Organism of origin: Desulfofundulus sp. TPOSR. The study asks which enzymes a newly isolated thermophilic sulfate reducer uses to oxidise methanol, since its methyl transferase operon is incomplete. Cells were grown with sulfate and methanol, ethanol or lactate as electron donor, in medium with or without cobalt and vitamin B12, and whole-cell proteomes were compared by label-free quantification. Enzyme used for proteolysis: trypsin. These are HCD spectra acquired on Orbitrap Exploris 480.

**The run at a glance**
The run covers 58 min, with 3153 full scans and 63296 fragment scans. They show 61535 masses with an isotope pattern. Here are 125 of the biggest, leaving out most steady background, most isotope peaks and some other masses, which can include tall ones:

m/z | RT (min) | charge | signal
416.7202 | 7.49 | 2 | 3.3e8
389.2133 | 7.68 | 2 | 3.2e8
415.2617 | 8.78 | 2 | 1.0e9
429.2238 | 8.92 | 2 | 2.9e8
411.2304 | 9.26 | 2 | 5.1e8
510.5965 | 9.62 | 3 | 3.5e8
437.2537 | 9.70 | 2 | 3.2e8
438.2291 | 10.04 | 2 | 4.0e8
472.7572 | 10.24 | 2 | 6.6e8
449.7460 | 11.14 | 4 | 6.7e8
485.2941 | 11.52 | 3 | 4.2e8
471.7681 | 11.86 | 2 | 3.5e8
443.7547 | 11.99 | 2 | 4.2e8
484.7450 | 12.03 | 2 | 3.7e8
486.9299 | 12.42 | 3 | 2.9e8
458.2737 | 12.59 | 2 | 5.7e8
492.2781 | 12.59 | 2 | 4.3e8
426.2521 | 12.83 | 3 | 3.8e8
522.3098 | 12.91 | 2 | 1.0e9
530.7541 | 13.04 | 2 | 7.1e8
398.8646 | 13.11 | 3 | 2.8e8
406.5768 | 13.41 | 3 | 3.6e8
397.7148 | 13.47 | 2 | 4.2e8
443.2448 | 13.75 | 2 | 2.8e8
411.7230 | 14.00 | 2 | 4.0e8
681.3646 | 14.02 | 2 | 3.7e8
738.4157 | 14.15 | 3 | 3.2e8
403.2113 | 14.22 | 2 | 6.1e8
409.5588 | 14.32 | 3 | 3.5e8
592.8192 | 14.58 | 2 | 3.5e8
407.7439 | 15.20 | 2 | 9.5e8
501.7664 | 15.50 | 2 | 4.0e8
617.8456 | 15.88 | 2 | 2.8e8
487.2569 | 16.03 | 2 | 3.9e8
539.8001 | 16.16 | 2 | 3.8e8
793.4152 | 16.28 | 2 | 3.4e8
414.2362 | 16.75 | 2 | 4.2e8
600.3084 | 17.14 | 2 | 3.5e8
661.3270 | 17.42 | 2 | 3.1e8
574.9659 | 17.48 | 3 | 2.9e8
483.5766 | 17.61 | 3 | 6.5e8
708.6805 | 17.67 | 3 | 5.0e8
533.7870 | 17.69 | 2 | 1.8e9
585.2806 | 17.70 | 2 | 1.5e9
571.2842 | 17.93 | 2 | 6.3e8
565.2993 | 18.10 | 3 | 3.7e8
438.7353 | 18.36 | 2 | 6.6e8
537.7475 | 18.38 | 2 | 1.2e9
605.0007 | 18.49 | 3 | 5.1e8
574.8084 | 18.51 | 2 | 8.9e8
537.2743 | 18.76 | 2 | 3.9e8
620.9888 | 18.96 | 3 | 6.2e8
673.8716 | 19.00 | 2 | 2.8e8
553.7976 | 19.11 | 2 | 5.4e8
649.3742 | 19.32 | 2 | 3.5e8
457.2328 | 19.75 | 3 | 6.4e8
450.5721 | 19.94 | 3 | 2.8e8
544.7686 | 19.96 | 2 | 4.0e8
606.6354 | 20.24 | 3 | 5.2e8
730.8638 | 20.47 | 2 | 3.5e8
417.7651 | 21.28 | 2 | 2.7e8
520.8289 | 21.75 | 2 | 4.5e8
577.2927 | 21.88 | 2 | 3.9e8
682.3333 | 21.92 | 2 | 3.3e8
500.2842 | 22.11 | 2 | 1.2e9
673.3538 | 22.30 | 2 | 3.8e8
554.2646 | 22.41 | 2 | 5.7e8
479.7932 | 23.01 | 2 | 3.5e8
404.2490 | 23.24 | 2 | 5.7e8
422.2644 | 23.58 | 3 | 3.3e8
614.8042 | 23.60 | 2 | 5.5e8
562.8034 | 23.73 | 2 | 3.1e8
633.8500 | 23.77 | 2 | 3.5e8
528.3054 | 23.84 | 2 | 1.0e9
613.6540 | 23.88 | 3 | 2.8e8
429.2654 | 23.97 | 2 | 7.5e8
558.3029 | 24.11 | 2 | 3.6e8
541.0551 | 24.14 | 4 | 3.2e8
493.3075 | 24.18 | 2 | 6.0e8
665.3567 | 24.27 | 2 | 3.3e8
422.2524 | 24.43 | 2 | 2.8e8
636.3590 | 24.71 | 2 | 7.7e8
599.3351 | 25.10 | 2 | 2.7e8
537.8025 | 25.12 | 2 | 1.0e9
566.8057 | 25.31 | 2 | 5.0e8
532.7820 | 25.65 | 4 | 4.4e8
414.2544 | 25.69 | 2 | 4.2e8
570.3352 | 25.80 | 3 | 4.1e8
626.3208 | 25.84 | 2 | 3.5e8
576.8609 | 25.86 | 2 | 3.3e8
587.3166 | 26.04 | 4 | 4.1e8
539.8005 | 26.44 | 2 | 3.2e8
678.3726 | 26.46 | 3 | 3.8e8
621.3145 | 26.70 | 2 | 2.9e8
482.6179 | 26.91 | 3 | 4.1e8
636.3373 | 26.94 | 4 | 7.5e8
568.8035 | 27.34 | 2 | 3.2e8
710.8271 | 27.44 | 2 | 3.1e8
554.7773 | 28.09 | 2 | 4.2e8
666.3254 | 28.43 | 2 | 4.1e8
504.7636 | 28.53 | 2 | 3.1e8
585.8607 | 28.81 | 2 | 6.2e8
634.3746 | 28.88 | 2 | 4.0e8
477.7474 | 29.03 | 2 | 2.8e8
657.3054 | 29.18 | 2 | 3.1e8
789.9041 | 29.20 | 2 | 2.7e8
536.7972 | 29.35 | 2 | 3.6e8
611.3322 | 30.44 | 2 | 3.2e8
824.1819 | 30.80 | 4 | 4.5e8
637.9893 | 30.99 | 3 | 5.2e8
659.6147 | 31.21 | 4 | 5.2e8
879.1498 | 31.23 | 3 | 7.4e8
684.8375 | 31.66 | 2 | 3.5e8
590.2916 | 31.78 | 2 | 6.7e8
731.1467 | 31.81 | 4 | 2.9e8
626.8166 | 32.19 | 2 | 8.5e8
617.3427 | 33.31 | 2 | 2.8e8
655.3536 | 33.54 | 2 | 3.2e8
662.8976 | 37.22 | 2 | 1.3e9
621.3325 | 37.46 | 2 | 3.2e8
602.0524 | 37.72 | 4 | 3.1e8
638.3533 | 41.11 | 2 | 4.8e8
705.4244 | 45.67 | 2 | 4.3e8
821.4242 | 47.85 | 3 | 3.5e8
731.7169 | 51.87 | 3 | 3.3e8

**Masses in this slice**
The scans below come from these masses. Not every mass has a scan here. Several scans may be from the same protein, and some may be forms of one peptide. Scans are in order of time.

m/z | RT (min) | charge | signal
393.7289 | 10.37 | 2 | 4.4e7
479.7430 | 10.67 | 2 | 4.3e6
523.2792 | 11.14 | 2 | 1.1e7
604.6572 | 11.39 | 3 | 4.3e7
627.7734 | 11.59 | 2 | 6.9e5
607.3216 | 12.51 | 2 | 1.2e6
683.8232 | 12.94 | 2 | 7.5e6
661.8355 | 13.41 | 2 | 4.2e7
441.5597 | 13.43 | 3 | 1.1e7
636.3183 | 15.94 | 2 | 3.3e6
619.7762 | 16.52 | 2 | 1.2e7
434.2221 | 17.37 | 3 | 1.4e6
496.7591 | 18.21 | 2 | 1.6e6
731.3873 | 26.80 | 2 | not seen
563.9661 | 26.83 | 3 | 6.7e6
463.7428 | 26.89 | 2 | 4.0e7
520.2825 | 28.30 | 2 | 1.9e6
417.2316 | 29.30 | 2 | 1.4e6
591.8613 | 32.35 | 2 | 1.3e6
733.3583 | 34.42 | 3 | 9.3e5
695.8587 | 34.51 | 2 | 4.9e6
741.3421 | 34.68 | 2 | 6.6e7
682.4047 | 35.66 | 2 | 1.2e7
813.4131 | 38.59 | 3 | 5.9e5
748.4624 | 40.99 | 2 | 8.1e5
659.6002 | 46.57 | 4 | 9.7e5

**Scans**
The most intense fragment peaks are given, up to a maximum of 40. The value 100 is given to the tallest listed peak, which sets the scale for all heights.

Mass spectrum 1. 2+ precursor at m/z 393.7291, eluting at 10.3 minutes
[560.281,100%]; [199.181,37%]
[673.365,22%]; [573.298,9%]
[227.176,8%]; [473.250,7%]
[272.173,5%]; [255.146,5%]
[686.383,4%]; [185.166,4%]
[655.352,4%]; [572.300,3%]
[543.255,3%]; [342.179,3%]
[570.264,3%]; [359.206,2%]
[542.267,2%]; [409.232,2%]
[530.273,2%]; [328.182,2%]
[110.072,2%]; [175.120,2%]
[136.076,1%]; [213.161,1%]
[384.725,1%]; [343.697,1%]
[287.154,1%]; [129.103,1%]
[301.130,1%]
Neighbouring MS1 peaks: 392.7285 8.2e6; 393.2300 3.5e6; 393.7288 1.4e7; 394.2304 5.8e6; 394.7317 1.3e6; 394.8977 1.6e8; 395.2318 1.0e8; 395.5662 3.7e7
Interpreted peaks: 175.120 y1+ +R; 272.173 y2+ +P; 359.206 y3+ +S; 473.250 y4+ +N; 560.281 y5+ +S; 673.365 y6+ +L; 227.176 b2+ +LL; 255.146 y2-NH3+; 342.179 y3-NH3+; 542.267 y5-H2O+; 543.255 y5-NH3+; 655.352 y6-H2O+; 328.182 y6-H2O++; 199.181 a2+; 384.725 precursor-H2O++
Putative IDs:
1. LLSNSPR [high, 99%]
Protein: Uncharacterized protein (SAMN02745219_02499, A0A1M6J456, Desulfofundulus thermosubterraneus)

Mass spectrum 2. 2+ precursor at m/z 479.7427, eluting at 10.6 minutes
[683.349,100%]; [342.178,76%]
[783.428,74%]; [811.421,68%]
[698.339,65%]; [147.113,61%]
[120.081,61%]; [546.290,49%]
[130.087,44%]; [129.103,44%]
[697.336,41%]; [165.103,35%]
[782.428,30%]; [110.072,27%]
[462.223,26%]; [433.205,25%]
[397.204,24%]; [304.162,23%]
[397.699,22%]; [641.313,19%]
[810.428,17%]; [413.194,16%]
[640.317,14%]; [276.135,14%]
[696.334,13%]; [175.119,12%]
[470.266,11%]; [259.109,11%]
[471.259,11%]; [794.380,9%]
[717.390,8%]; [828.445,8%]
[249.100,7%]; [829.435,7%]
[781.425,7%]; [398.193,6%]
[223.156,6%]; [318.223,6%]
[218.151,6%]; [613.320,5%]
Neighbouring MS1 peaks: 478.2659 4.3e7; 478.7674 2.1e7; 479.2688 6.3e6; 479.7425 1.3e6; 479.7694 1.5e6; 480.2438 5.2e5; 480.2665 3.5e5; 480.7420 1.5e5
Interpreted peaks: 175.119 y1+ +R; 304.162 y2+ +E; 433.205 y3+ +E; 546.290 y4+ +I; 683.349 y5+ +H; 342.178 y5++; 276.135 b2+ +FQ; 413.194 b3+ +H; 794.380 y6-NH3+; 397.204 y6-H2O++; 259.109 b2-NH3+; 110.072 immonium H; 120.081 immonium F
Putative IDs:
1. FQHIEER [high, 99%]
Protein: Tetrapyrrole methylase family protein / MazG family protein (SAMN02745219_01012, A0A1M6DV47, Desulfofundulus thermosubterraneus)

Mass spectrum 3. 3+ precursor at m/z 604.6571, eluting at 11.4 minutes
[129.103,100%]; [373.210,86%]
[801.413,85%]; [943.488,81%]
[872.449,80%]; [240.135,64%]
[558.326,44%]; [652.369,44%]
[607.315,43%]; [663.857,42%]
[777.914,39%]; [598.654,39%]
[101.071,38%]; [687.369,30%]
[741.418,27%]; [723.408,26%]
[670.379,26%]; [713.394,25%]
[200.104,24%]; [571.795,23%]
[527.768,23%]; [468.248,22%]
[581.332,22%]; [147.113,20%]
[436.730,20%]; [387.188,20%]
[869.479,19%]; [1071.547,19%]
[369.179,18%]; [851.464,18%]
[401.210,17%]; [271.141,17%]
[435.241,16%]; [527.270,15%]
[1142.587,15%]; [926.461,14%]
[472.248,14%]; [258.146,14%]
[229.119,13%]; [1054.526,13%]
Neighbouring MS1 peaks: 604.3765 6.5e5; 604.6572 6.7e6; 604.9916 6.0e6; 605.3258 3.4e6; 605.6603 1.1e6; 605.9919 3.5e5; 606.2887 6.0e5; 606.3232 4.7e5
Interpreted peaks: 147.113 y1+ +K; 373.210 y3+ +PE; 558.326 y5+ +GK; 687.369 y6+ +E; 801.413 y7+ +N; 401.210 y7++; 872.449 y8+ +A; 436.730 y8++; 943.488 y9+ +A; 472.248 y9++; 1071.547 y10+ +Q; 1142.587 y11+ +A; 571.795 y11++; 607.315 y12++ +A; 663.857 y13++ +L; 713.394 y14++ +V; 777.914 y15++ +E; 258.146 b2+ +EK; 387.188 b3+ +E; 670.379 b6+ +VLA; 741.418 b7+ +A; 869.479 b8+ +Q; 435.241 b8++; 129.103 y1-H2O+; 926.461 y9-NH3+; 1054.526 y10-NH3+; 527.270 y10-H2O++; 527.768 y10-NH3++; 240.135 b2-H2O+; 369.179 b3-H2O+; 468.248 b4-H2O+; 581.332 b5-H2O+; 652.369 b6-H2O+; 723.408 b7-H2O+; 851.464 b8-H2O+; 598.654 precursor-H2O+++; 200.104 internal-AQ; 229.119 internal-EV; 271.141 internal-AAQ; 101.071 immonium Q
Putative IDs:
1. EKEVLAAQAANEGKPEK [high, 99%]
Protein: Elongation factor Ts (tsf, A0A1M6B2X9, Desulfofundulus thermosubterraneus)

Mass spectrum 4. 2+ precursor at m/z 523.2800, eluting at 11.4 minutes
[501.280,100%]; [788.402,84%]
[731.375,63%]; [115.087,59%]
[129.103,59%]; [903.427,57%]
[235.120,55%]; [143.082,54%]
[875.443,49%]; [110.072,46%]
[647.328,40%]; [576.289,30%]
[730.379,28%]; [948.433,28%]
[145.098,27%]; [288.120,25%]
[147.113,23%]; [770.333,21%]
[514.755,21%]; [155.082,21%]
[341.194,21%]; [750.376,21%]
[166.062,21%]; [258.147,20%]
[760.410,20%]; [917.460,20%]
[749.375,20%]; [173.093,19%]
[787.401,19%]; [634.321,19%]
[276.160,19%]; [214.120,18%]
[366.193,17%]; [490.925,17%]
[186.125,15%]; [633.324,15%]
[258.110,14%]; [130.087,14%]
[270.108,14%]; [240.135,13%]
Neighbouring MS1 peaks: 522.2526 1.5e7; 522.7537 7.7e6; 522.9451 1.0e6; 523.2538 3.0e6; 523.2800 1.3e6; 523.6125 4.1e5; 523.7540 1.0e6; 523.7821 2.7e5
Interpreted peaks: 147.113 y1+ +K; 788.402 y7+; 917.460 y8+ +E; 258.147 b2+ +KE; 129.103 y1-H2O+; 130.087 y1-NH3+; 240.135 b2-H2O+
Putative IDs:
1. KEEALQEAK [low, 50%]
2. none of these [low, 50%]
Protein: Uncharacterized protein (SAMN02745219_02499, A0A1M6J456, Desulfofundulus thermosubterraneus), if the peptide is right

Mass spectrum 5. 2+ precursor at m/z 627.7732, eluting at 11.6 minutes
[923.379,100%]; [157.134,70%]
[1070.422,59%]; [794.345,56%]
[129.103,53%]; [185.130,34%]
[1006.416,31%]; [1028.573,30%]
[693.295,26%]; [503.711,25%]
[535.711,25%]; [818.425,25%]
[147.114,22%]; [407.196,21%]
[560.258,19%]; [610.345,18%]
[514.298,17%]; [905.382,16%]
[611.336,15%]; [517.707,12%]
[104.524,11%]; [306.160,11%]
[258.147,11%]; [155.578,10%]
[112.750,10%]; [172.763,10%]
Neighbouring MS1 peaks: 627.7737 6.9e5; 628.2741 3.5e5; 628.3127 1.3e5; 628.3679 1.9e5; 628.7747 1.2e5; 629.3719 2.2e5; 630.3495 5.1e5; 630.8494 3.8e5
Interpreted peaks: 147.114 y1+ +K; 407.196 y3+ +ME; 693.295 y6+ +NGD; 794.345 y7+ +T; 923.379 y8+ +E; 1070.422 y9+ +M[Oxidation]; 535.711 y9++; 185.130 b2+ +AL; 129.103 y1-H2O+; 258.147 y2-H2O+; 905.382 y8-H2O+; 503.711 y9-CH4SO++; 157.134 a2+
Putative IDs:
1. ALM[Oxidation]ETNGDMEK [high, 99%]
Protein: Elongation factor Ts (tsf, A0A1M6B2X9, Desulfofundulus thermosubterraneus)

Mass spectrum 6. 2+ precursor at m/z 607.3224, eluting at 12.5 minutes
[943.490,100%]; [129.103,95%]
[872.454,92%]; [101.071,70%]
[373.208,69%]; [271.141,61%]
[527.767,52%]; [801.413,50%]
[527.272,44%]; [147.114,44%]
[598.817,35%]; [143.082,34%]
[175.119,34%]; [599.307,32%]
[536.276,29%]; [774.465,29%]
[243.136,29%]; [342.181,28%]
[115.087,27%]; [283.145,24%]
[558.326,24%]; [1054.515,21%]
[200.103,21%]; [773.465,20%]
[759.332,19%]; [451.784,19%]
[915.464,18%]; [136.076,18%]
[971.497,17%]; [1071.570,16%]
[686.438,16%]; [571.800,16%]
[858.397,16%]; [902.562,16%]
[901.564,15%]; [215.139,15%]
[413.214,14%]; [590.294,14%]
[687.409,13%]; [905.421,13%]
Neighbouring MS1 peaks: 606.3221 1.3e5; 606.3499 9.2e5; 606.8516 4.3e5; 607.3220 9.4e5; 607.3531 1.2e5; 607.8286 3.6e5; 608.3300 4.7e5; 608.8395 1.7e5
Against scan 3, this peptide measures about 598.32 Da lighter. The peaks in common include scan 3's y1+, y3+, y5+, y7+, y8+, y9+ and y11++.
Interpreted peaks: 147.114 y1+ +K; 373.208 y3+ +PE; 558.326 y5+ +GK; 801.413 y7+ +NE; 872.454 y8+ +A; 943.490 y9+ +A; 536.276 y10++ +Q; 571.800 y11++ +A; 143.082 b2+ +AA; 271.141 b3+ +Q; 342.181 b4+ +A; 413.214 b5+ +A; 129.103 y1-H2O+; 1054.515 y10-NH3+; 527.272 y10-H2O++; 527.767 y10-NH3++; 115.087 a2+; 200.103 internal-AQ; 101.071 immonium Q
Putative IDs:
1. AAQAANEGKPEK [fairly high, 90%]
Protein: Elongation factor Ts (tsf, A0A1M6B2X9, Desulfofundulus thermosubterraneus)

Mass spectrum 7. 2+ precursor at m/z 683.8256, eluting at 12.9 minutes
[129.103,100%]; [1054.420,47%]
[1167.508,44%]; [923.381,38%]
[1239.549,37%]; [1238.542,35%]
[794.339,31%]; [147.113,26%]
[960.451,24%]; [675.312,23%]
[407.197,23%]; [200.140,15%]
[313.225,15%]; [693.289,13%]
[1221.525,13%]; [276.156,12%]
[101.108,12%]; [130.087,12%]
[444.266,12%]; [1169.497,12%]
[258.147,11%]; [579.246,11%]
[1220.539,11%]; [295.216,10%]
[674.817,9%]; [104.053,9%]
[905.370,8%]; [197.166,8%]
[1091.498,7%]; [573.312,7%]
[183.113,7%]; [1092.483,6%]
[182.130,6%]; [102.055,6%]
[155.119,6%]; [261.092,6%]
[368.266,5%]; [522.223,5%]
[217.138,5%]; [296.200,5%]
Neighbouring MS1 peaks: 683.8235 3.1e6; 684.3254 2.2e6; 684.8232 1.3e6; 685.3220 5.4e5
Compared with scan 5, the neutral mass is about 112.10 Da heavier. The peaks in common include scan 5's y1+, y3+, y6+, y7+ and y8+.
Interpreted peaks: 147.113 y1+ +K; 276.156 y2+ +E; 407.197 y3+ +M; 522.223 y4+ +D; 579.246 y5+ +G; 693.289 y6+ +N; 794.339 y7+ +T; 923.381 y8+ +E; 1054.420 y9+ +M; 1167.508 y10+ +L; 1238.542 y11+ +A; 200.140 b2+ +KA; 313.225 b3+ +L; 444.266 b4+ +M; 573.312 b5+ +E; 960.451 b9+; 1091.498 b10+ +M; 1220.539 b11+ +E; 129.103 y1-H2O+; 130.087 y1-NH3+; 258.147 y2-H2O+; 905.370 y8-H2O+; 1221.525 y11-NH3+; 182.130 b2-H2O+; 183.113 b2-NH3+; 295.216 b3-H2O+; 296.200 b3-NH3+; 101.108 a1+; 674.817 precursor-H2O++; 675.312 precursor-NH3++; 261.092 internal-ME; 102.055 immonium E; 104.053 immonium M; 1239.549 y11+ isotope
Putative IDs:
1. KALMETNGDMEK [high, 99%]
Protein: Elongation factor Ts (tsf, A0A1M6B2X9, Desulfofundulus thermosubterraneus)

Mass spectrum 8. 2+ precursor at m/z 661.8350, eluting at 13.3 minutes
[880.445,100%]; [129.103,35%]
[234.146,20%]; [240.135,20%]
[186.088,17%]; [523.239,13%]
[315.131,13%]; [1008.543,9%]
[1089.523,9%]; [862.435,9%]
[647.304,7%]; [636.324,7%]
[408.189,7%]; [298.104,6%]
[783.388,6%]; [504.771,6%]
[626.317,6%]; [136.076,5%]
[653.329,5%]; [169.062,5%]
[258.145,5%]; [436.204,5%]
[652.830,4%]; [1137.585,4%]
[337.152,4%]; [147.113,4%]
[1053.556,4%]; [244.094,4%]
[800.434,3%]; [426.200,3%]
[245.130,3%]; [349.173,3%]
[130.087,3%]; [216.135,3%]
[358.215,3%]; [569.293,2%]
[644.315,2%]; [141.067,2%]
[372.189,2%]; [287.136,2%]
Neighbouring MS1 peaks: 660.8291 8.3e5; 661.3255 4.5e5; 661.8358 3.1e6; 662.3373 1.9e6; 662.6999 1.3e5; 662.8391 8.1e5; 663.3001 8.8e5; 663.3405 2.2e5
Interpreted peaks: 147.113 y1+ +K; 234.146 y2+ +S; 349.173 y3+ +D; 436.204 y4+ +S; 523.239 y5+ +S; 636.324 y6+ +L; 783.388 y7+ +F; 880.445 y8+ +P; 1008.543 y9+ +K; 504.771 y9++; 1137.585 y10+ +E; 569.293 y10++; 626.317 y11++ +N; 186.088 b2+ +AN; 315.131 b3+ +E; 800.434 b7+; 1089.523 b10+ +SSD; 129.103 y1-H2O+; 130.087 y1-NH3+; 216.135 y2-H2O+; 862.435 y8-H2O+; 169.062 b2-NH3+; 298.104 b3-NH3+; 426.200 b4-NH3+; 287.136 a3+; 652.830 precursor-H2O++; 653.329 precursor-NH3++; 240.135 internal-EK-H2O; 244.094 internal-NE; 245.130 internal-PF; 258.145 internal-EK; 358.215 internal-PFL; 372.189 internal-NEK; 647.304 internal-PFLSSD
Putative IDs:
1. ANEKPFLSSDSK [high, 99%]
Protein: Uncharacterized protein (SAMN02745219_02499, A0A1M6J456, Desulfofundulus thermosubterraneus)

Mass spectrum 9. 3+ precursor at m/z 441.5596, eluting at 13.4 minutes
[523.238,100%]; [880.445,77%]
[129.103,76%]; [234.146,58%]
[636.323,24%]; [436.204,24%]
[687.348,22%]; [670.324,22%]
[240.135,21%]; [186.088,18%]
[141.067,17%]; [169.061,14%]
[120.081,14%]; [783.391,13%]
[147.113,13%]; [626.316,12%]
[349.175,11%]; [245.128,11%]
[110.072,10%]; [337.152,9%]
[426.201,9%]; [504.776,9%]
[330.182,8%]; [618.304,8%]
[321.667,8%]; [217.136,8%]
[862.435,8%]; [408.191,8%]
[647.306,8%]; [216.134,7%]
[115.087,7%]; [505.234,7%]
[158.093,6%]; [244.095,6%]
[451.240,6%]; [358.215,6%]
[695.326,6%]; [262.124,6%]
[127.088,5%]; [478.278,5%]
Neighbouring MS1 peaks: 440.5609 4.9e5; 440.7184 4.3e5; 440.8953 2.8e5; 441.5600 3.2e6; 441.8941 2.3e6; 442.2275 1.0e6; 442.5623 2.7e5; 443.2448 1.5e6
Same neutral mass as scan 8, in a different charge state and at about the same time. The peaks in common include that scan's y3+, y4+, y5+, y6+, y7+, y8+, y9++ and y11++.
Interpreted peaks: 147.113 y1+ +K; 234.146 y2+ +S; 349.175 y3+ +D; 436.204 y4+ +S; 523.238 y5+ +S; 262.124 y5++; 636.323 y6+ +L; 783.391 y7+ +F; 880.445 y8+ +P; 504.776 y9++ +K; 626.316 y11++ +NE; 186.088 b2+ +AN; 687.348 b6+; 129.103 y1-H2O+; 216.134 y2-H2O+; 862.435 y8-H2O+; 169.061 b2-NH3+; 426.201 b4-NH3+; 670.324 b6-NH3+; 158.093 a2+; 217.136 internal-PF-CO; 244.095 internal-NE; 245.128 internal-PF; 358.215 internal-PFL; 647.306 internal-PFLSSD; 120.081 immonium F
Putative IDs:
1. ANEKPFLSSDSK [high, 99%]
Protein: Uncharacterized protein (SAMN02745219_02499, A0A1M6J456, Desulfofundulus thermosubterraneus)

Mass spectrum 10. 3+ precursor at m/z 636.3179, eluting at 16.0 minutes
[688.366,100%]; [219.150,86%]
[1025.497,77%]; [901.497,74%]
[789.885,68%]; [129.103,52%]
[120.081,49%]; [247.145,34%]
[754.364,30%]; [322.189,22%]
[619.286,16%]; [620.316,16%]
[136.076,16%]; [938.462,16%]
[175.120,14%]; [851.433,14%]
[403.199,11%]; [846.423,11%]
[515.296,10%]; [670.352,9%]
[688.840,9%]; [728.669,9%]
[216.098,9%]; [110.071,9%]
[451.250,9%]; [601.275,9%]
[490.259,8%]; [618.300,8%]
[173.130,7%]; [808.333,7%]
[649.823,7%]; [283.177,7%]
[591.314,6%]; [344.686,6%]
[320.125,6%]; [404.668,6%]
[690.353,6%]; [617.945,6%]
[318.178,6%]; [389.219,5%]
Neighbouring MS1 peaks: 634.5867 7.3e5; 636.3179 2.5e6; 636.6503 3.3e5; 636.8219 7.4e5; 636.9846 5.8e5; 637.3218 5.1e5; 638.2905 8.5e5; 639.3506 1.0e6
Interpreted peaks: 175.120 y1+ +R; 688.840 y11++; 754.364 y12++ +M; 789.885 y13++ +A; 846.423 y14++ +I; 216.098 b3+ +GGT
Putative IDs:
1. GGTIAMEDEKLSQESRR [fairly high, 90%]
Protein: CRISPR-associated endonuclease Cas1 (cas1, A0A6N7IL46, Desulfofundulus thermobenzoicus)

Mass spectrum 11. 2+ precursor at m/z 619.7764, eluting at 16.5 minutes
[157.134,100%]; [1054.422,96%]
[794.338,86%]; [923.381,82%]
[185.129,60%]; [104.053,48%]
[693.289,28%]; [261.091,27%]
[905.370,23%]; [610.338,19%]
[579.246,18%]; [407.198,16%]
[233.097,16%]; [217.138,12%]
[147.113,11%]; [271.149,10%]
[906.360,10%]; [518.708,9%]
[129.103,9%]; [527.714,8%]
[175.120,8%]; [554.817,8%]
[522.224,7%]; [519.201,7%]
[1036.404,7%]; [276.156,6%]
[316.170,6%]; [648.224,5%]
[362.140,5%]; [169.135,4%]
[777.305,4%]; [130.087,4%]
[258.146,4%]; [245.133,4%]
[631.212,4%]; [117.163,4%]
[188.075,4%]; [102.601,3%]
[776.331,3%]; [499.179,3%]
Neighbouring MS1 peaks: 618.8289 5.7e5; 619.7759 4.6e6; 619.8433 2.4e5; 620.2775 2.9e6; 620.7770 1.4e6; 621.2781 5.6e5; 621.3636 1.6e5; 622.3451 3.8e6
Compared with scan 5, the neutral mass is about 15.99 Da lighter. Shared peaks include scan 5's b2+, y1+, y3+, y6+, y7+ and y8+. Shifted by that mass, divided by the ion's charge: that scan's y9+ to 1054.422, y9++ to 527.714.
Interpreted peaks: 147.113 y1+ +K; 276.156 y2+ +E; 407.198 y3+ +M; 522.224 y4+ +D; 579.246 y5+ +G; 693.289 y6+ +N; 794.338 y7+ +T; 923.381 y8+ +E; 1054.422 y9+ +M; 527.714 y9++; 185.129 b2+ +AL; 316.170 b3+ +M; 129.103 y1-H2O+; 130.087 y1-NH3+; 258.146 y2-H2O+; 776.331 y7-H2O+; 777.305 y7-NH3+; 905.370 y8-H2O+; 906.360 y8-NH3+; 1036.404 y9-H2O+; 518.708 y9-H2O++; 519.201 y9-NH3++; 157.134 a2+; 217.138 internal-LM-CO; 233.097 internal-ME-CO; 245.133 internal-LM; 261.091 internal-ME; 362.140 internal-MET; 104.053 immonium M
Putative IDs:
1. ALMETNGDMEK [high, 99%]
Protein: Elongation factor Ts (tsf, A0A1M6B2X9, Desulfofundulus thermosubterraneus)

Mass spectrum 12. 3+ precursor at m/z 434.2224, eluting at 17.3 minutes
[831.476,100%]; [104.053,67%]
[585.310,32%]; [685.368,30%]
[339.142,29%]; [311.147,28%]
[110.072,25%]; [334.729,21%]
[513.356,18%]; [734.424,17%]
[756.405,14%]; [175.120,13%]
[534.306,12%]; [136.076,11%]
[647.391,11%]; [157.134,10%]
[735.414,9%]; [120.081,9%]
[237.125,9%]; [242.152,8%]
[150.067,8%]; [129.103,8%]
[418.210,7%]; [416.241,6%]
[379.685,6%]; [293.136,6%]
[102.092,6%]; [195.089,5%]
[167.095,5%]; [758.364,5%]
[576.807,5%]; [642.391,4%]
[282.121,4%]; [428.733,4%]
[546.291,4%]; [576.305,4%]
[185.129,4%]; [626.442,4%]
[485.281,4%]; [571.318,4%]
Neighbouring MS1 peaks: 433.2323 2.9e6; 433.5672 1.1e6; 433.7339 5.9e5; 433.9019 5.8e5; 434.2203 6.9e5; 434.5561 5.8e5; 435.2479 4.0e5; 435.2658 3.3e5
Interpreted peaks: 175.120 y1+ +R; 534.306 y4+ +VPY; 647.391 y5+ +I; 734.424 y6+ +S; 831.476 y7+ +P; 416.241 y7++; 585.310 y11++; 418.210 y3-NH3+; 576.305 y11-H2O++; 167.095 internal-GH-CO; 195.089 internal-GH; 282.121 internal-SGH; 339.142 internal-GSGH; 104.053 immonium M; 110.072 immonium H; 136.076 immonium Y; 576.807 y11-H2O++ isotope
Putative IDs:
1. MGSGHPSIVPYR [high, 99%]
Protein: Formyl-CoA transferase (SAMN02745219_00005, A0A1M6A4X7, Desulfofundulus thermosubterraneus)

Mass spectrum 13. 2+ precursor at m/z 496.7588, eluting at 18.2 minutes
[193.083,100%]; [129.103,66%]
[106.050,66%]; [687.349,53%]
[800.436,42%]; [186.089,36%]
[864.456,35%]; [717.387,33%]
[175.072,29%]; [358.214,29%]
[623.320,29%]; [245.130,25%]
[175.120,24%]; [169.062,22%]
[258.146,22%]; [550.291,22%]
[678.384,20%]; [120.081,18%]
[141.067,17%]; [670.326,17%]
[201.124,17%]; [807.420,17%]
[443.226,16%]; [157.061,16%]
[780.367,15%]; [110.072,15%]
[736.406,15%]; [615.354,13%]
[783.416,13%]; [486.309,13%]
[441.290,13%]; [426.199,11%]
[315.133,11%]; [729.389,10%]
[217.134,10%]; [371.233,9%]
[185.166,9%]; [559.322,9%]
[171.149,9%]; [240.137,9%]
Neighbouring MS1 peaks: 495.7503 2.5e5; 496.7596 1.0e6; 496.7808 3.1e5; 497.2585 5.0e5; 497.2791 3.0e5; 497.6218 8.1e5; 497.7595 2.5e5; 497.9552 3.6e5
Compared with scan 8, this peptide measures about 330.15 Da lighter. Shared peaks include scan 8's b2+, b3+ and b7+. Moved by the same mass: scan 8's y4+ to 106.050 (y1+ here), y5+ to 193.083 (y2+ here), y8+ to 550.291 (y5+ here), y9+ to 678.384 (y6+ here), y10+ to 807.420 (y7+ here).
Interpreted peaks: 106.050 y1+ +S; 193.083 y2+ +S; 550.291 y5+ +PFL; 678.384 y6+ +K; 807.420 y7+ +E; 186.089 b2+ +AN; 315.133 b3+ +E; 443.226 b4+ +K; 687.349 b6+ +PF; 800.436 b7+ +L; 175.072 y2-H2O+; 169.062 b2-NH3+; 426.199 b4-NH3+; 670.326 b6-NH3+; 783.416 b7-NH3+; 201.124 internal-LS; 217.134 internal-PF-CO; 240.137 internal-EK-H2O; 245.130 internal-PF; 258.146 internal-EK; 358.214 internal-PFL; 486.309 internal-KPFL; 120.081 immonium F
Putative IDs:
1. ANEKPFLSS [high, 99%]
Protein: Uncharacterized protein (SAMN02745219_02499, A0A1M6J456, Desulfofundulus thermosubterraneus)

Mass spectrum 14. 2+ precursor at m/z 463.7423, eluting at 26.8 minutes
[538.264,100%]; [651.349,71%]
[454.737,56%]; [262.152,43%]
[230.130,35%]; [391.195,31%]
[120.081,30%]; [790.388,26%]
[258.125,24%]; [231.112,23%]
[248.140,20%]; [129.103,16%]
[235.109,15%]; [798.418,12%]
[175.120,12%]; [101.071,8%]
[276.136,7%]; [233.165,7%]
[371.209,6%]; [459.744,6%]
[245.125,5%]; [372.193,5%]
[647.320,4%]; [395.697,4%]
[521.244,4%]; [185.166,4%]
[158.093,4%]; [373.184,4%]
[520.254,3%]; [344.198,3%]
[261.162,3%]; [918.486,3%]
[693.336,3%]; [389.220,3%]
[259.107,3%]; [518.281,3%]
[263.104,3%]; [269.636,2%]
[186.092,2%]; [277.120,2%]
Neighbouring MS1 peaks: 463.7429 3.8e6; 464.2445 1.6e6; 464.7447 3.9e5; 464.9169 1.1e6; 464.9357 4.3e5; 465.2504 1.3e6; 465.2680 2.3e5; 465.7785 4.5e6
Interpreted peaks: 175.120 y1+ +R; 262.152 y2+ +S; 391.195 y3+ +E; 538.264 y4+ +F; 269.636 y4++; 651.349 y5+ +I; 798.418 y6+ +F; 276.136 b2+ +QF; 389.220 b3+ +I; 158.093 y1-NH3+; 245.125 y2-NH3+; 373.184 y3-H2O+; 520.254 y4-H2O+; 258.125 b2-H2O+; 259.107 b2-NH3+; 371.209 b3-H2O+; 372.193 b3-NH3+; 518.281 b4-H2O+; 647.320 b5-H2O+; 101.071 a1+; 248.140 a2+; 454.737 precursor-H2O++; 233.165 internal-FI-CO; 261.162 internal-FI; 277.120 internal-FE; 120.081 immonium F
Putative IDs:
1. QFIFESR [high, 99%]
Protein: Uncharacterized protein (SAMN02745219_02499, A0A1M6J456, Desulfofundulus thermosubterraneus)

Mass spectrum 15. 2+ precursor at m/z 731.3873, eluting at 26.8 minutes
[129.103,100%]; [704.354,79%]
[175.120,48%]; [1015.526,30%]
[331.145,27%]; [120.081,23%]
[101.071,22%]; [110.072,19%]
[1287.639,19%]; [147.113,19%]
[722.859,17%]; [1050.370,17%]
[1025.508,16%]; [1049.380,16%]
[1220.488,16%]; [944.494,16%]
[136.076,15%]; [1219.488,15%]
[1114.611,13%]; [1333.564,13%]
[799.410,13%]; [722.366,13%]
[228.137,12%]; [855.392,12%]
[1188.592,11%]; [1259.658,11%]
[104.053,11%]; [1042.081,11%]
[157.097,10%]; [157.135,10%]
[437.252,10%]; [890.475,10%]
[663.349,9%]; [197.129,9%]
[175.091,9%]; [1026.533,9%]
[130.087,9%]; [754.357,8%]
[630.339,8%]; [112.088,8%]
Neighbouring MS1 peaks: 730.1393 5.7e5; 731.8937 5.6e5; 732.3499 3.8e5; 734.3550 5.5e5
Interpreted peaks: 175.120 y1+ +R; 437.252 y3+ +YV; 663.349 y5+ +PE; 890.475 y7+ +AR; 630.339 y11++; 331.145 b3+ +AMQ; 799.410 b8+; 1025.508 b10+ +PE; 1188.592 b11+ +Y; 1287.639 b12+ +V; 944.494 y8-NH3+; 1015.526 y9-NH3+; 1114.611 y10-NH3+; 175.091 a2+; 1259.658 a12+; 722.366 precursor-H2O++; 722.859 precursor-NH3++; 101.071 immonium Q; 104.053 immonium M; 112.088 immonium R-NH3; 136.076 immonium Y
Putative IDs:
1. AMQVAAARPEYVR [high, 99%]
Protein: Elongation factor Ts (tsf, A0A1M6B2X9, Desulfofundulus thermosubterraneus)

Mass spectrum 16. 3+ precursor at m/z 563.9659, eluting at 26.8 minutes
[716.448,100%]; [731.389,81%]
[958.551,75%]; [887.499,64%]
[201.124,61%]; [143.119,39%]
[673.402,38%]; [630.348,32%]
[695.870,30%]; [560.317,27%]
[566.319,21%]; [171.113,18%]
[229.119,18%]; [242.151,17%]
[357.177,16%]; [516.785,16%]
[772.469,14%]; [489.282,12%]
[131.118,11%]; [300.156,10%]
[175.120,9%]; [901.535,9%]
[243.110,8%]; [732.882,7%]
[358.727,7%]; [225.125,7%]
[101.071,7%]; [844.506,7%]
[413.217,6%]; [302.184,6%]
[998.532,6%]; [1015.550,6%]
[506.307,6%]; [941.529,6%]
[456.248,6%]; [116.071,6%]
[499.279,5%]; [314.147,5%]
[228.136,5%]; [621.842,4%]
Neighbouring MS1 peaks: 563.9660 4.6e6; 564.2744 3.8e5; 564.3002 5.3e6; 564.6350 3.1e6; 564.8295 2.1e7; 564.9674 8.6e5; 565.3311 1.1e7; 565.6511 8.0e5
Interpreted peaks: 175.120 y1+ +R; 516.785 y9++; 566.319 y10++ +V; 630.348 y11++ +Q; 695.870 y12++ +M; 731.389 y13++ +A; 229.119 b2+ +DI; 300.156 b3+ +A; 201.124 a2+; 242.151 internal-VAA; 101.071 immonium Q
Putative IDs:
1. DIAMQVAAARPEYVR [fairly high, 90%]
Protein: Elongation factor Ts (tsf, A0A1M6B2X9, Desulfofundulus thermosubterraneus)
Likely also present: AVGGQPLFIAR (2+, m/z 564.83): 171.113 b2+; 228.136 b3+; 413.217 b5+; 506.307 y4+; 716.448 y6+; 844.506 y7+; 901.535 y8+; 958.551 y9+

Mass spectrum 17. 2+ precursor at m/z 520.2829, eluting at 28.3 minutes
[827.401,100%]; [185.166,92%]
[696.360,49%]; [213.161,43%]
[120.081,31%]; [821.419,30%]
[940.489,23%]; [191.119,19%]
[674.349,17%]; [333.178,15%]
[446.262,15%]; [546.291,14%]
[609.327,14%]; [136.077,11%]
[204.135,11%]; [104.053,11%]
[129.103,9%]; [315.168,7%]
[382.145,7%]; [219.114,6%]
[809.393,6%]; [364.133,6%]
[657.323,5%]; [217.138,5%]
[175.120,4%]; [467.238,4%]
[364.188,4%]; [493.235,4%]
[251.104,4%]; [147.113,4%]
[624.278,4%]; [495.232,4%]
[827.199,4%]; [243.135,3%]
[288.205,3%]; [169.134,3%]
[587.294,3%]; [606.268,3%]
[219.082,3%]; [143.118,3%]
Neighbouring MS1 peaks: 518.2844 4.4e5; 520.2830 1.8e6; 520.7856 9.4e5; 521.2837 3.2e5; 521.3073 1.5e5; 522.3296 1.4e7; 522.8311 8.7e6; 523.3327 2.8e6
Interpreted peaks: 147.113 y1+ +K; 204.135 y2+ +G; 333.178 y3+ +E; 446.262 y4+ +L; 609.327 y5+ +Y; 696.360 y6+ +S; 827.401 y7+ +M; 940.489 y8+ +L; 213.161 b2+ +VL; 129.103 y1-H2O+; 315.168 y3-H2O+; 809.393 y7-H2O+; 185.166 a2+; 219.082 internal-MS; 243.135 internal-LE; 251.104 internal-SY; 364.133 internal-MSY-H2O; 364.188 internal-SYL; 382.145 internal-MSY; 493.235 internal-SYLE; 495.232 internal-LMSY; 104.053 immonium M; 136.077 immonium Y
Putative IDs:
1. VLMSYLEGK [high, 99%]
Protein: RNA polymerase, sigma 30 subunit, SigH (SAMN02745219_01614, A0A1M6G3L6, Desulfofundulus thermosubterraneus)

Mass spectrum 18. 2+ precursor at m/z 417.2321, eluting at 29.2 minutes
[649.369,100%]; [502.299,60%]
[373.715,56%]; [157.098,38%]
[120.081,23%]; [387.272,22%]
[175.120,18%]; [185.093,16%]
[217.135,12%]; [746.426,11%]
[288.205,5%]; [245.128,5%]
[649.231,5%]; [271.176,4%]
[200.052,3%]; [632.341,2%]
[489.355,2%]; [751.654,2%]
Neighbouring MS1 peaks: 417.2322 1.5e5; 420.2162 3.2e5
Interpreted peaks: 175.120 y1+ +R; 288.205 y2+ +L; 387.272 y3+ +V; 502.299 y4+ +D; 649.369 y5+ +F; 746.426 y6+ +P; 373.715 y6++; 185.093 b2+ +SP; 271.176 y2-NH3+; 632.341 y5-NH3+; 157.098 a2+; 217.135 internal-PF-CO; 245.128 internal-PF; 120.081 immonium F
Putative IDs:
1. SPFDVLR [high, 99%]
Protein: Uncharacterized protein (SAMN02745219_02499, A0A1M6J456, Desulfofundulus thermosubterraneus)

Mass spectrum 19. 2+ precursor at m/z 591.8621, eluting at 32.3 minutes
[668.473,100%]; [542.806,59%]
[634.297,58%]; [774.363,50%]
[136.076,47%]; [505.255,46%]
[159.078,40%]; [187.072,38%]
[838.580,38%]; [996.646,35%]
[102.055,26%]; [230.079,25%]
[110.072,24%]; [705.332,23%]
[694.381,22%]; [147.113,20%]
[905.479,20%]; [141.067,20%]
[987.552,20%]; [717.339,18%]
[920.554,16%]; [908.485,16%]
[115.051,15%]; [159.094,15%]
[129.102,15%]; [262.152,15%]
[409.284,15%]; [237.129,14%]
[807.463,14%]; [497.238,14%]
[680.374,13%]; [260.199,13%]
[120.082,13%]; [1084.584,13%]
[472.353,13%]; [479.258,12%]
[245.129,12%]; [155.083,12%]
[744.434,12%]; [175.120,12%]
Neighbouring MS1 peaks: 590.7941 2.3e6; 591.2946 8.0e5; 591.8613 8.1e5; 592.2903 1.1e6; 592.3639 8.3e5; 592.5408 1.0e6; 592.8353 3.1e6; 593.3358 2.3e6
Interpreted peaks: 147.113 y1+ +K; 260.199 y2+ +L; 472.353 y4+ +VL; 668.473 y6+ +PV; 838.580 y8+ +GL; 996.646 y10+ +GT; 187.072 b2+ +GE; 129.102 y1-H2O+; 497.238 b6-H2O+; 159.078 a2+; 409.284 internal-LPVV; 102.055 immonium E
Putative IDs:
1. GEGTGLPVVLLK [high, 99%]
Protein: Uncharacterized protein (SAMN02745219_02499, A0A1M6J456, Desulfofundulus thermosubterraneus)

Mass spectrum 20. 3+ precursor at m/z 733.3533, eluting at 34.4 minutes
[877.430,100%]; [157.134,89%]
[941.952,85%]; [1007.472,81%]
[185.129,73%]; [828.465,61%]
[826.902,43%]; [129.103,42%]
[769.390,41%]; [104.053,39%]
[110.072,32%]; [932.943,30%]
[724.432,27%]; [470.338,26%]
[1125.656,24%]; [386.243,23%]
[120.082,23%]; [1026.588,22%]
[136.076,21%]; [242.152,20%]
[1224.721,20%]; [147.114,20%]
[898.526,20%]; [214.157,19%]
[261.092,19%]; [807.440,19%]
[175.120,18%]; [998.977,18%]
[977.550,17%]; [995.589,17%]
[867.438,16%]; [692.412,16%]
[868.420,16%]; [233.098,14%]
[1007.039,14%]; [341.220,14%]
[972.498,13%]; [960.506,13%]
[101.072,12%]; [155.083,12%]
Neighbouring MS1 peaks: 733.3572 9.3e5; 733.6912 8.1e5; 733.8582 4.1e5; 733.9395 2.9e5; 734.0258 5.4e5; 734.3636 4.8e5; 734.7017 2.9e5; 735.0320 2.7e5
Compared with scan 11, the neutral mass is about 959.50 Da heavier. Shared peaks include scan 11's b2+ and y1+. Moved by the same mass, divided by the ion's charge: that scan's y9++ to 1007.472 (y17++ here).
Interpreted peaks: 147.114 y1+ +K; 692.412 y5+; 807.440 y6+ +D; 977.550 y8+ +AV; 769.390 y13++; 826.902 y14++ +N[Deamidated]; 877.430 y15++ +T; 941.952 y16++ +E; 1007.472 y17++ +M; 185.129 b2+ +AL; 129.103 y1-H2O+; 868.420 y15-H2O++; 932.943 y16-H2O++; 157.134 a2+; 233.098 internal-ME-CO; 261.092 internal-ME; 104.053 immonium M; 120.082 immonium F
Putative IDs:
1. ALMETN[Deamidated]GDMEKAVDFLREK [fairly high, 90%]
Protein: Elongation factor Ts (tsf, A0A1M6B2X9, Desulfofundulus thermosubterraneus)

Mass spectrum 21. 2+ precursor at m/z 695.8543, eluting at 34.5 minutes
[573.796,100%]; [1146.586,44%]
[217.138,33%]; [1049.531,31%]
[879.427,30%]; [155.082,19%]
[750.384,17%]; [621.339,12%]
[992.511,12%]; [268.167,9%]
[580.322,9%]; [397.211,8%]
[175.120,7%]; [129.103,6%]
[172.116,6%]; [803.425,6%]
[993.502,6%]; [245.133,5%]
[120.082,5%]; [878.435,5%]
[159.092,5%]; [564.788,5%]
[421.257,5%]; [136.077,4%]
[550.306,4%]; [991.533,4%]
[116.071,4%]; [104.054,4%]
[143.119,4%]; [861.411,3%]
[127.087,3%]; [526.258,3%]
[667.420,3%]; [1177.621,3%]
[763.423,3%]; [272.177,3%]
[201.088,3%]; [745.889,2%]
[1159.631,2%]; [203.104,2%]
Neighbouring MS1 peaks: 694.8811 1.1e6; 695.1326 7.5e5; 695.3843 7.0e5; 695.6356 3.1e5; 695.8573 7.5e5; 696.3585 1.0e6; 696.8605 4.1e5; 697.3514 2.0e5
Interpreted peaks: 175.120 y1+ +R; 421.257 y3+ +FV; 550.306 y4+ +E; 621.339 y5+ +A; 750.384 y6+ +E; 879.427 y7+ +E; 992.511 y8+ +L; 1049.531 y9+ +G; 1146.586 y10+ +P; 573.796 y10++; 245.133 b2+ +MI; 861.411 y7-H2O+; 564.788 y10-H2O++; 217.138 a2+; 127.087 internal-PG-CO; 155.082 internal-PG; 201.088 internal-EA; 268.167 internal-IPG; 397.211 internal-PGLE; 104.054 immonium M; 120.082 immonium F
Putative IDs:
1. MIPGLEEAEFVR [fairly high, 90%]
Protein: Methylenetetrahydrofolate--tRNA-(uracil-5-)-methyltransferase TrmFO (trmFO, A0A1M6EXW7, Desulfofundulus thermosubterraneus)

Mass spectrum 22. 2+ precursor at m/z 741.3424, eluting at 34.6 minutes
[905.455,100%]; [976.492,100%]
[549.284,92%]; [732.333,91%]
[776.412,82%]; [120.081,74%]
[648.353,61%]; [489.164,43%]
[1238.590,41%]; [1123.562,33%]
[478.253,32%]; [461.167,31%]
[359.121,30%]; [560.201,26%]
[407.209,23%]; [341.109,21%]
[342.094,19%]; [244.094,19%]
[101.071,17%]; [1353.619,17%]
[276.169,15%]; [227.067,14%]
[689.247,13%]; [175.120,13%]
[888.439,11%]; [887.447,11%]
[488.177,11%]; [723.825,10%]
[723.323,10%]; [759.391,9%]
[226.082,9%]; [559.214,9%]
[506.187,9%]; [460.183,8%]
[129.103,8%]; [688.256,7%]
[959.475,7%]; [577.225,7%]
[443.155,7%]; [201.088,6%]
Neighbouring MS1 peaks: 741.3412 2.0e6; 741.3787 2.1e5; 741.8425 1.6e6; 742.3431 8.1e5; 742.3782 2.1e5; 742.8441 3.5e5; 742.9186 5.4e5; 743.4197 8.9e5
Interpreted peaks: 407.209 y3+ +MT[Formyl]K; 549.284 y5+ +AA; 648.353 y6+ +V; 776.412 y7+ +Q; 905.455 y8+ +E; 976.492 y9+ +A; 1123.562 y10+ +F; 1238.590 y11+ +D; 1353.619 y12+ +D; 244.094 b2+ +QD; 359.121 b3+ +D; 506.187 b4+ +F; 577.225 b5+ +A; 129.103 y1-H2O+; 759.391 y7-NH3+; 887.447 y8-H2O+; 888.439 y8-NH3+; 959.475 y9-NH3+; 226.082 b2-H2O+; 227.067 b2-NH3+; 341.109 b3-H2O+; 342.094 b3-NH3+; 488.177 b4-H2O+; 489.164 b4-NH3+; 559.214 b5-H2O+; 560.201 b5-NH3+; 688.256 b6-H2O+; 689.247 b6-NH3+; 101.071 a1+; 732.333 precursor-H2O++; 201.088 internal-AE; 120.081 immonium F
Putative IDs:
1. QDDFAEQVAAMT[Formyl]K [fairly high, 85%]
2. none of these [very low, 15%]
Protein: Elongation factor Ts (tsf, A0A1M6B2X9, Desulfofundulus thermosubterraneus)

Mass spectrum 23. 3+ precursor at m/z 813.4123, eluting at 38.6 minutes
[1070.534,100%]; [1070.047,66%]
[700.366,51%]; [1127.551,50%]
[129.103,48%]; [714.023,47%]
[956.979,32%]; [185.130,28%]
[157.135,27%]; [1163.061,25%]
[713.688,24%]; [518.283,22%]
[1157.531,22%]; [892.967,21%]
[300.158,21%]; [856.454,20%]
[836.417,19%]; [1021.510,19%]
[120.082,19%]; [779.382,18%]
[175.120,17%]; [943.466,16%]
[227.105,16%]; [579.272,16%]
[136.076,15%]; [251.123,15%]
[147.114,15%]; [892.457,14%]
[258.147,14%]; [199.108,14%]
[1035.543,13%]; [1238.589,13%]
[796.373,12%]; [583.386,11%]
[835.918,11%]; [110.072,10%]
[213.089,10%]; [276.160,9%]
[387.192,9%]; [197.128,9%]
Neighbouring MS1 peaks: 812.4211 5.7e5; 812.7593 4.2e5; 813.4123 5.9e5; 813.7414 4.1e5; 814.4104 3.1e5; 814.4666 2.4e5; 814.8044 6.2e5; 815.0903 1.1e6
Interpreted peaks: 147.114 y1+ +K; 276.160 y2+ +E; 518.283 y4+ +IE; 796.373 y6+ +YD; 779.382 y12++; 835.918 y13++ +I; 892.457 y14++ +L; 956.979 y15++ +E; 1021.510 y16++ +E; 1070.047 y17++ +P; 713.688 y17+++; 1127.551 y18++ +D; 1163.061 y19++ +A; 185.130 b2+ +IA; 300.158 b3+ +D; 129.103 y1-H2O+; 258.147 y2-H2O+; 387.192 y3-H2O+; 157.135 a2+; 199.108 internal-PE-CO; 213.089 internal-DP; 227.105 internal-PE; 120.082 immonium F; 136.076 immonium Y; 714.023 y17+++ isotope; 836.417 y13++ isotope
Putative IDs:
1. IADPEELIISREEFYDIEEK [fairly high, 90%]
Protein: RNA polymerase, sigma 30 subunit, SigH (SAMN02745219_01614, A0A1M6G3L6, Desulfofundulus thermosubterraneus)

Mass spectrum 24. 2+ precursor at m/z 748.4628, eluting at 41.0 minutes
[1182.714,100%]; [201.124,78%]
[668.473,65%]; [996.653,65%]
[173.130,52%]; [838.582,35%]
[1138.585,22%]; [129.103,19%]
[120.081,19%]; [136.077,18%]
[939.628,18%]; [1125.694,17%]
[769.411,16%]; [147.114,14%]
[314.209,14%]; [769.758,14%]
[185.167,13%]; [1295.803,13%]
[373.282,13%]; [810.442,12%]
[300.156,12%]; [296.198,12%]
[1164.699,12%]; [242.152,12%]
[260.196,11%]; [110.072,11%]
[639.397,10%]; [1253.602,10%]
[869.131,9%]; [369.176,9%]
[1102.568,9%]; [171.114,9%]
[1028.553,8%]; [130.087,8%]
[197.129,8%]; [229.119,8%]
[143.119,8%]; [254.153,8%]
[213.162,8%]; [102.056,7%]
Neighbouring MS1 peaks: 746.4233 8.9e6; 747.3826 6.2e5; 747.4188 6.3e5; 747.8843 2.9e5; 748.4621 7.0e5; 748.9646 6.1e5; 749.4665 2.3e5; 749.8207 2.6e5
Relative to scan 19, this peptide measures about 313.20 Da heavier. The peaks in common include scan 19's y1+, y2+, y6+, y8+ and y10+.
Interpreted peaks: 147.114 y1+ +K; 260.196 y2+ +L; 373.282 y3+ +L; 668.473 y6+ +PVV; 838.582 y8+ +GL; 939.628 y9+ +T; 996.653 y10+ +G; 1125.694 y11+ +E; 1182.714 y12+ +G; 1295.803 y13+ +I; 201.124 b2+ +SL; 314.209 b3+ +I; 129.103 y1-H2O+; 130.087 y1-NH3+; 1164.699 y12-H2O+; 639.397 y13-H2O++; 296.198 b3-H2O+; 810.442 b9-H2O+; 173.130 a2+; 143.119 internal-IG-CO; 171.114 internal-IG; 185.167 internal-VL-CO; 197.129 internal-PV; 213.162 internal-VL; 300.156 internal-IGE; 102.056 immonium E
Putative IDs:
1. SLIGEGTGLPVVLLK [high, 99%]
Protein: Uncharacterized protein (SAMN02745219_02499, A0A1M6J456, Desulfofundulus thermosubterraneus)

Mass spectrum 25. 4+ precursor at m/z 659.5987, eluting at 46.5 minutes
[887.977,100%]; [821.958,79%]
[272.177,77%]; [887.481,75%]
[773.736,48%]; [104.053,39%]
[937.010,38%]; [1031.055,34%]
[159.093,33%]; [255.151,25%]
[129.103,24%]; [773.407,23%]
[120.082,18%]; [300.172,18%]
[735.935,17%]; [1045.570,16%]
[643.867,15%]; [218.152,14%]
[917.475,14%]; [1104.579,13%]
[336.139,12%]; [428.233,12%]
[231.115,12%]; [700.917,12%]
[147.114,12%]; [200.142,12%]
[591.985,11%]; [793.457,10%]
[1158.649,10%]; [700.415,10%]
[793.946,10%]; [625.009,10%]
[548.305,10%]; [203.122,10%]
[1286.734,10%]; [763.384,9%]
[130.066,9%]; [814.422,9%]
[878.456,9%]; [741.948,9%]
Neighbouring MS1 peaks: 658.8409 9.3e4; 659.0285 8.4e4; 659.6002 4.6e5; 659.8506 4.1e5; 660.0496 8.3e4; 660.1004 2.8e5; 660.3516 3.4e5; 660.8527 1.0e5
Interpreted peaks: 147.114 y1+ +K; 218.152 y2+ +A; 917.475 y8+; 1045.570 y9+ +K; 1158.649 y10+ +I; 1286.734 y11+ +K; 643.867 y11++; 700.415 y12++ +L; 735.935 y13++ +A; 793.457 y14++ +D; 821.958 y15++ +G; 548.305 y15+++; 887.481 y16++ +M; 591.985 y16+++; 937.010 y17++ +V; 625.009 y17+++; 1031.055 y19++ +GM; 1104.579 y20++ +F; 300.172 b2+ +WL; 428.233 b3+ +Q; 129.103 y1-H2O+; 200.142 y2-H2O+; 878.456 y16-H2O++; 272.177 a2+; 336.139 internal-FGM; 104.053 immonium M; 120.082 immonium F; 159.093 immonium W; 700.917 y12++ isotope; 887.977 y16++ isotope
Putative IDs:
1. WLQFGMVMGDALKIKEEALQEAK [high, 99%]
Protein: Uncharacterized protein (SAMN02745219_02499, A0A1M6J456, Desulfofundulus thermosubterraneus)

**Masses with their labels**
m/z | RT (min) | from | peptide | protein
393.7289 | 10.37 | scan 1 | LLSNSPR | Uncharacterized protein (A0A1M6J456)
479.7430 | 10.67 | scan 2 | FQHIEER | Tetrapyrrole methylase family protein / MazG family protein (A0A1M6DV47)
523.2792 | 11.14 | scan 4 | KEEALQEAK (only a guess) | Uncharacterized protein (A0A1M6J456), if the peptide is right
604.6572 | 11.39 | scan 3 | EKEVLAAQAANEGKPEK | tsf
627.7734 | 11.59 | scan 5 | ALM[Oxidation]ETNGDMEK | tsf
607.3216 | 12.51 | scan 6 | AAQAANEGKPEK | tsf
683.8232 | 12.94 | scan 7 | KALMETNGDMEK | tsf
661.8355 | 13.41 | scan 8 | ANEKPFLSSDSK | Uncharacterized protein (A0A1M6J456)
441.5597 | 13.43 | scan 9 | ANEKPFLSSDSK | Uncharacterized protein (A0A1M6J456)
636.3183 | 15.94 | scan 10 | GGTIAMEDEKLSQESRR | cas1
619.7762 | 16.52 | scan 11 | ALMETNGDMEK | tsf
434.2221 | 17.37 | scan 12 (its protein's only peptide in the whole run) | MGSGHPSIVPYR | Formyl-CoA transferase (A0A1M6A4X7) (rests on one peptide)
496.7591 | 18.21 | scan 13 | ANEKPFLSS | Uncharacterized protein (A0A1M6J456)
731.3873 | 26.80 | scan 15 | AMQVAAARPEYVR | tsf
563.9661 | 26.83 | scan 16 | DIAMQVAAARPEYVR | tsf
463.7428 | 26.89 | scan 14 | QFIFESR | Uncharacterized protein (A0A1M6J456)
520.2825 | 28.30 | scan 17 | VLMSYLEGK | RNA polymerase, sigma 30 subunit, SigH (A0A1M6G3L6)
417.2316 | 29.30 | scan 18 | SPFDVLR | Uncharacterized protein (A0A1M6J456)
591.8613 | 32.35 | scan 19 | GEGTGLPVVLLK | Uncharacterized protein (A0A1M6J456)
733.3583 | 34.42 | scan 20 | ALMETN[Deamidated]GDMEKAVDFLREK | tsf
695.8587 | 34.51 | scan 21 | MIPGLEEAEFVR | trmFO
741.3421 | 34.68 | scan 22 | QDDFAEQVAAMT[Formyl]K | tsf
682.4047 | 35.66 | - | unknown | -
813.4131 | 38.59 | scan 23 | IADPEELIISREEFYDIEEK | RNA polymerase, sigma 30 subunit, SigH (A0A1M6G3L6)
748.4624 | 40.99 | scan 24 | SLIGEGTGLPVVLLK | Uncharacterized protein (A0A1M6J456)
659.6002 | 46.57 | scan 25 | WLQFGMVMGDALKIKEEALQEAK | Uncharacterized protein (A0A1M6J456)

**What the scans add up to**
- Scans 1, 8, 9, 13, 14, 18, 19, 24 and 25: 8 peptides of Uncharacterized protein (SAMN02745219_02499, A0A1M6J456, Desulfofundulus thermosubterraneus). These scans cover residues 2-13, 37-43, 62-76, 158-164, 191-197 and 226-248 of its 256 residues. Scan 4 may belong here too.
- Scans 3, 5, 6, 7, 11, 15, 16, 20 and 22: 8 peptides of Elongation factor Ts (tsf, A0A1M6B2X9, Desulfofundulus thermosubterraneus). These scans cover residues 25-44, 97-111, 123-139 and 204-216 of its 217 residues.
- Scans 17 and 23: 2 peptides of RNA polymerase, sigma 30 subunit, SigH (SAMN02745219_01614, A0A1M6G3L6, Desulfofundulus thermosubterraneus). These scans cover residues 139-158 and 170-178 of its 214 residues.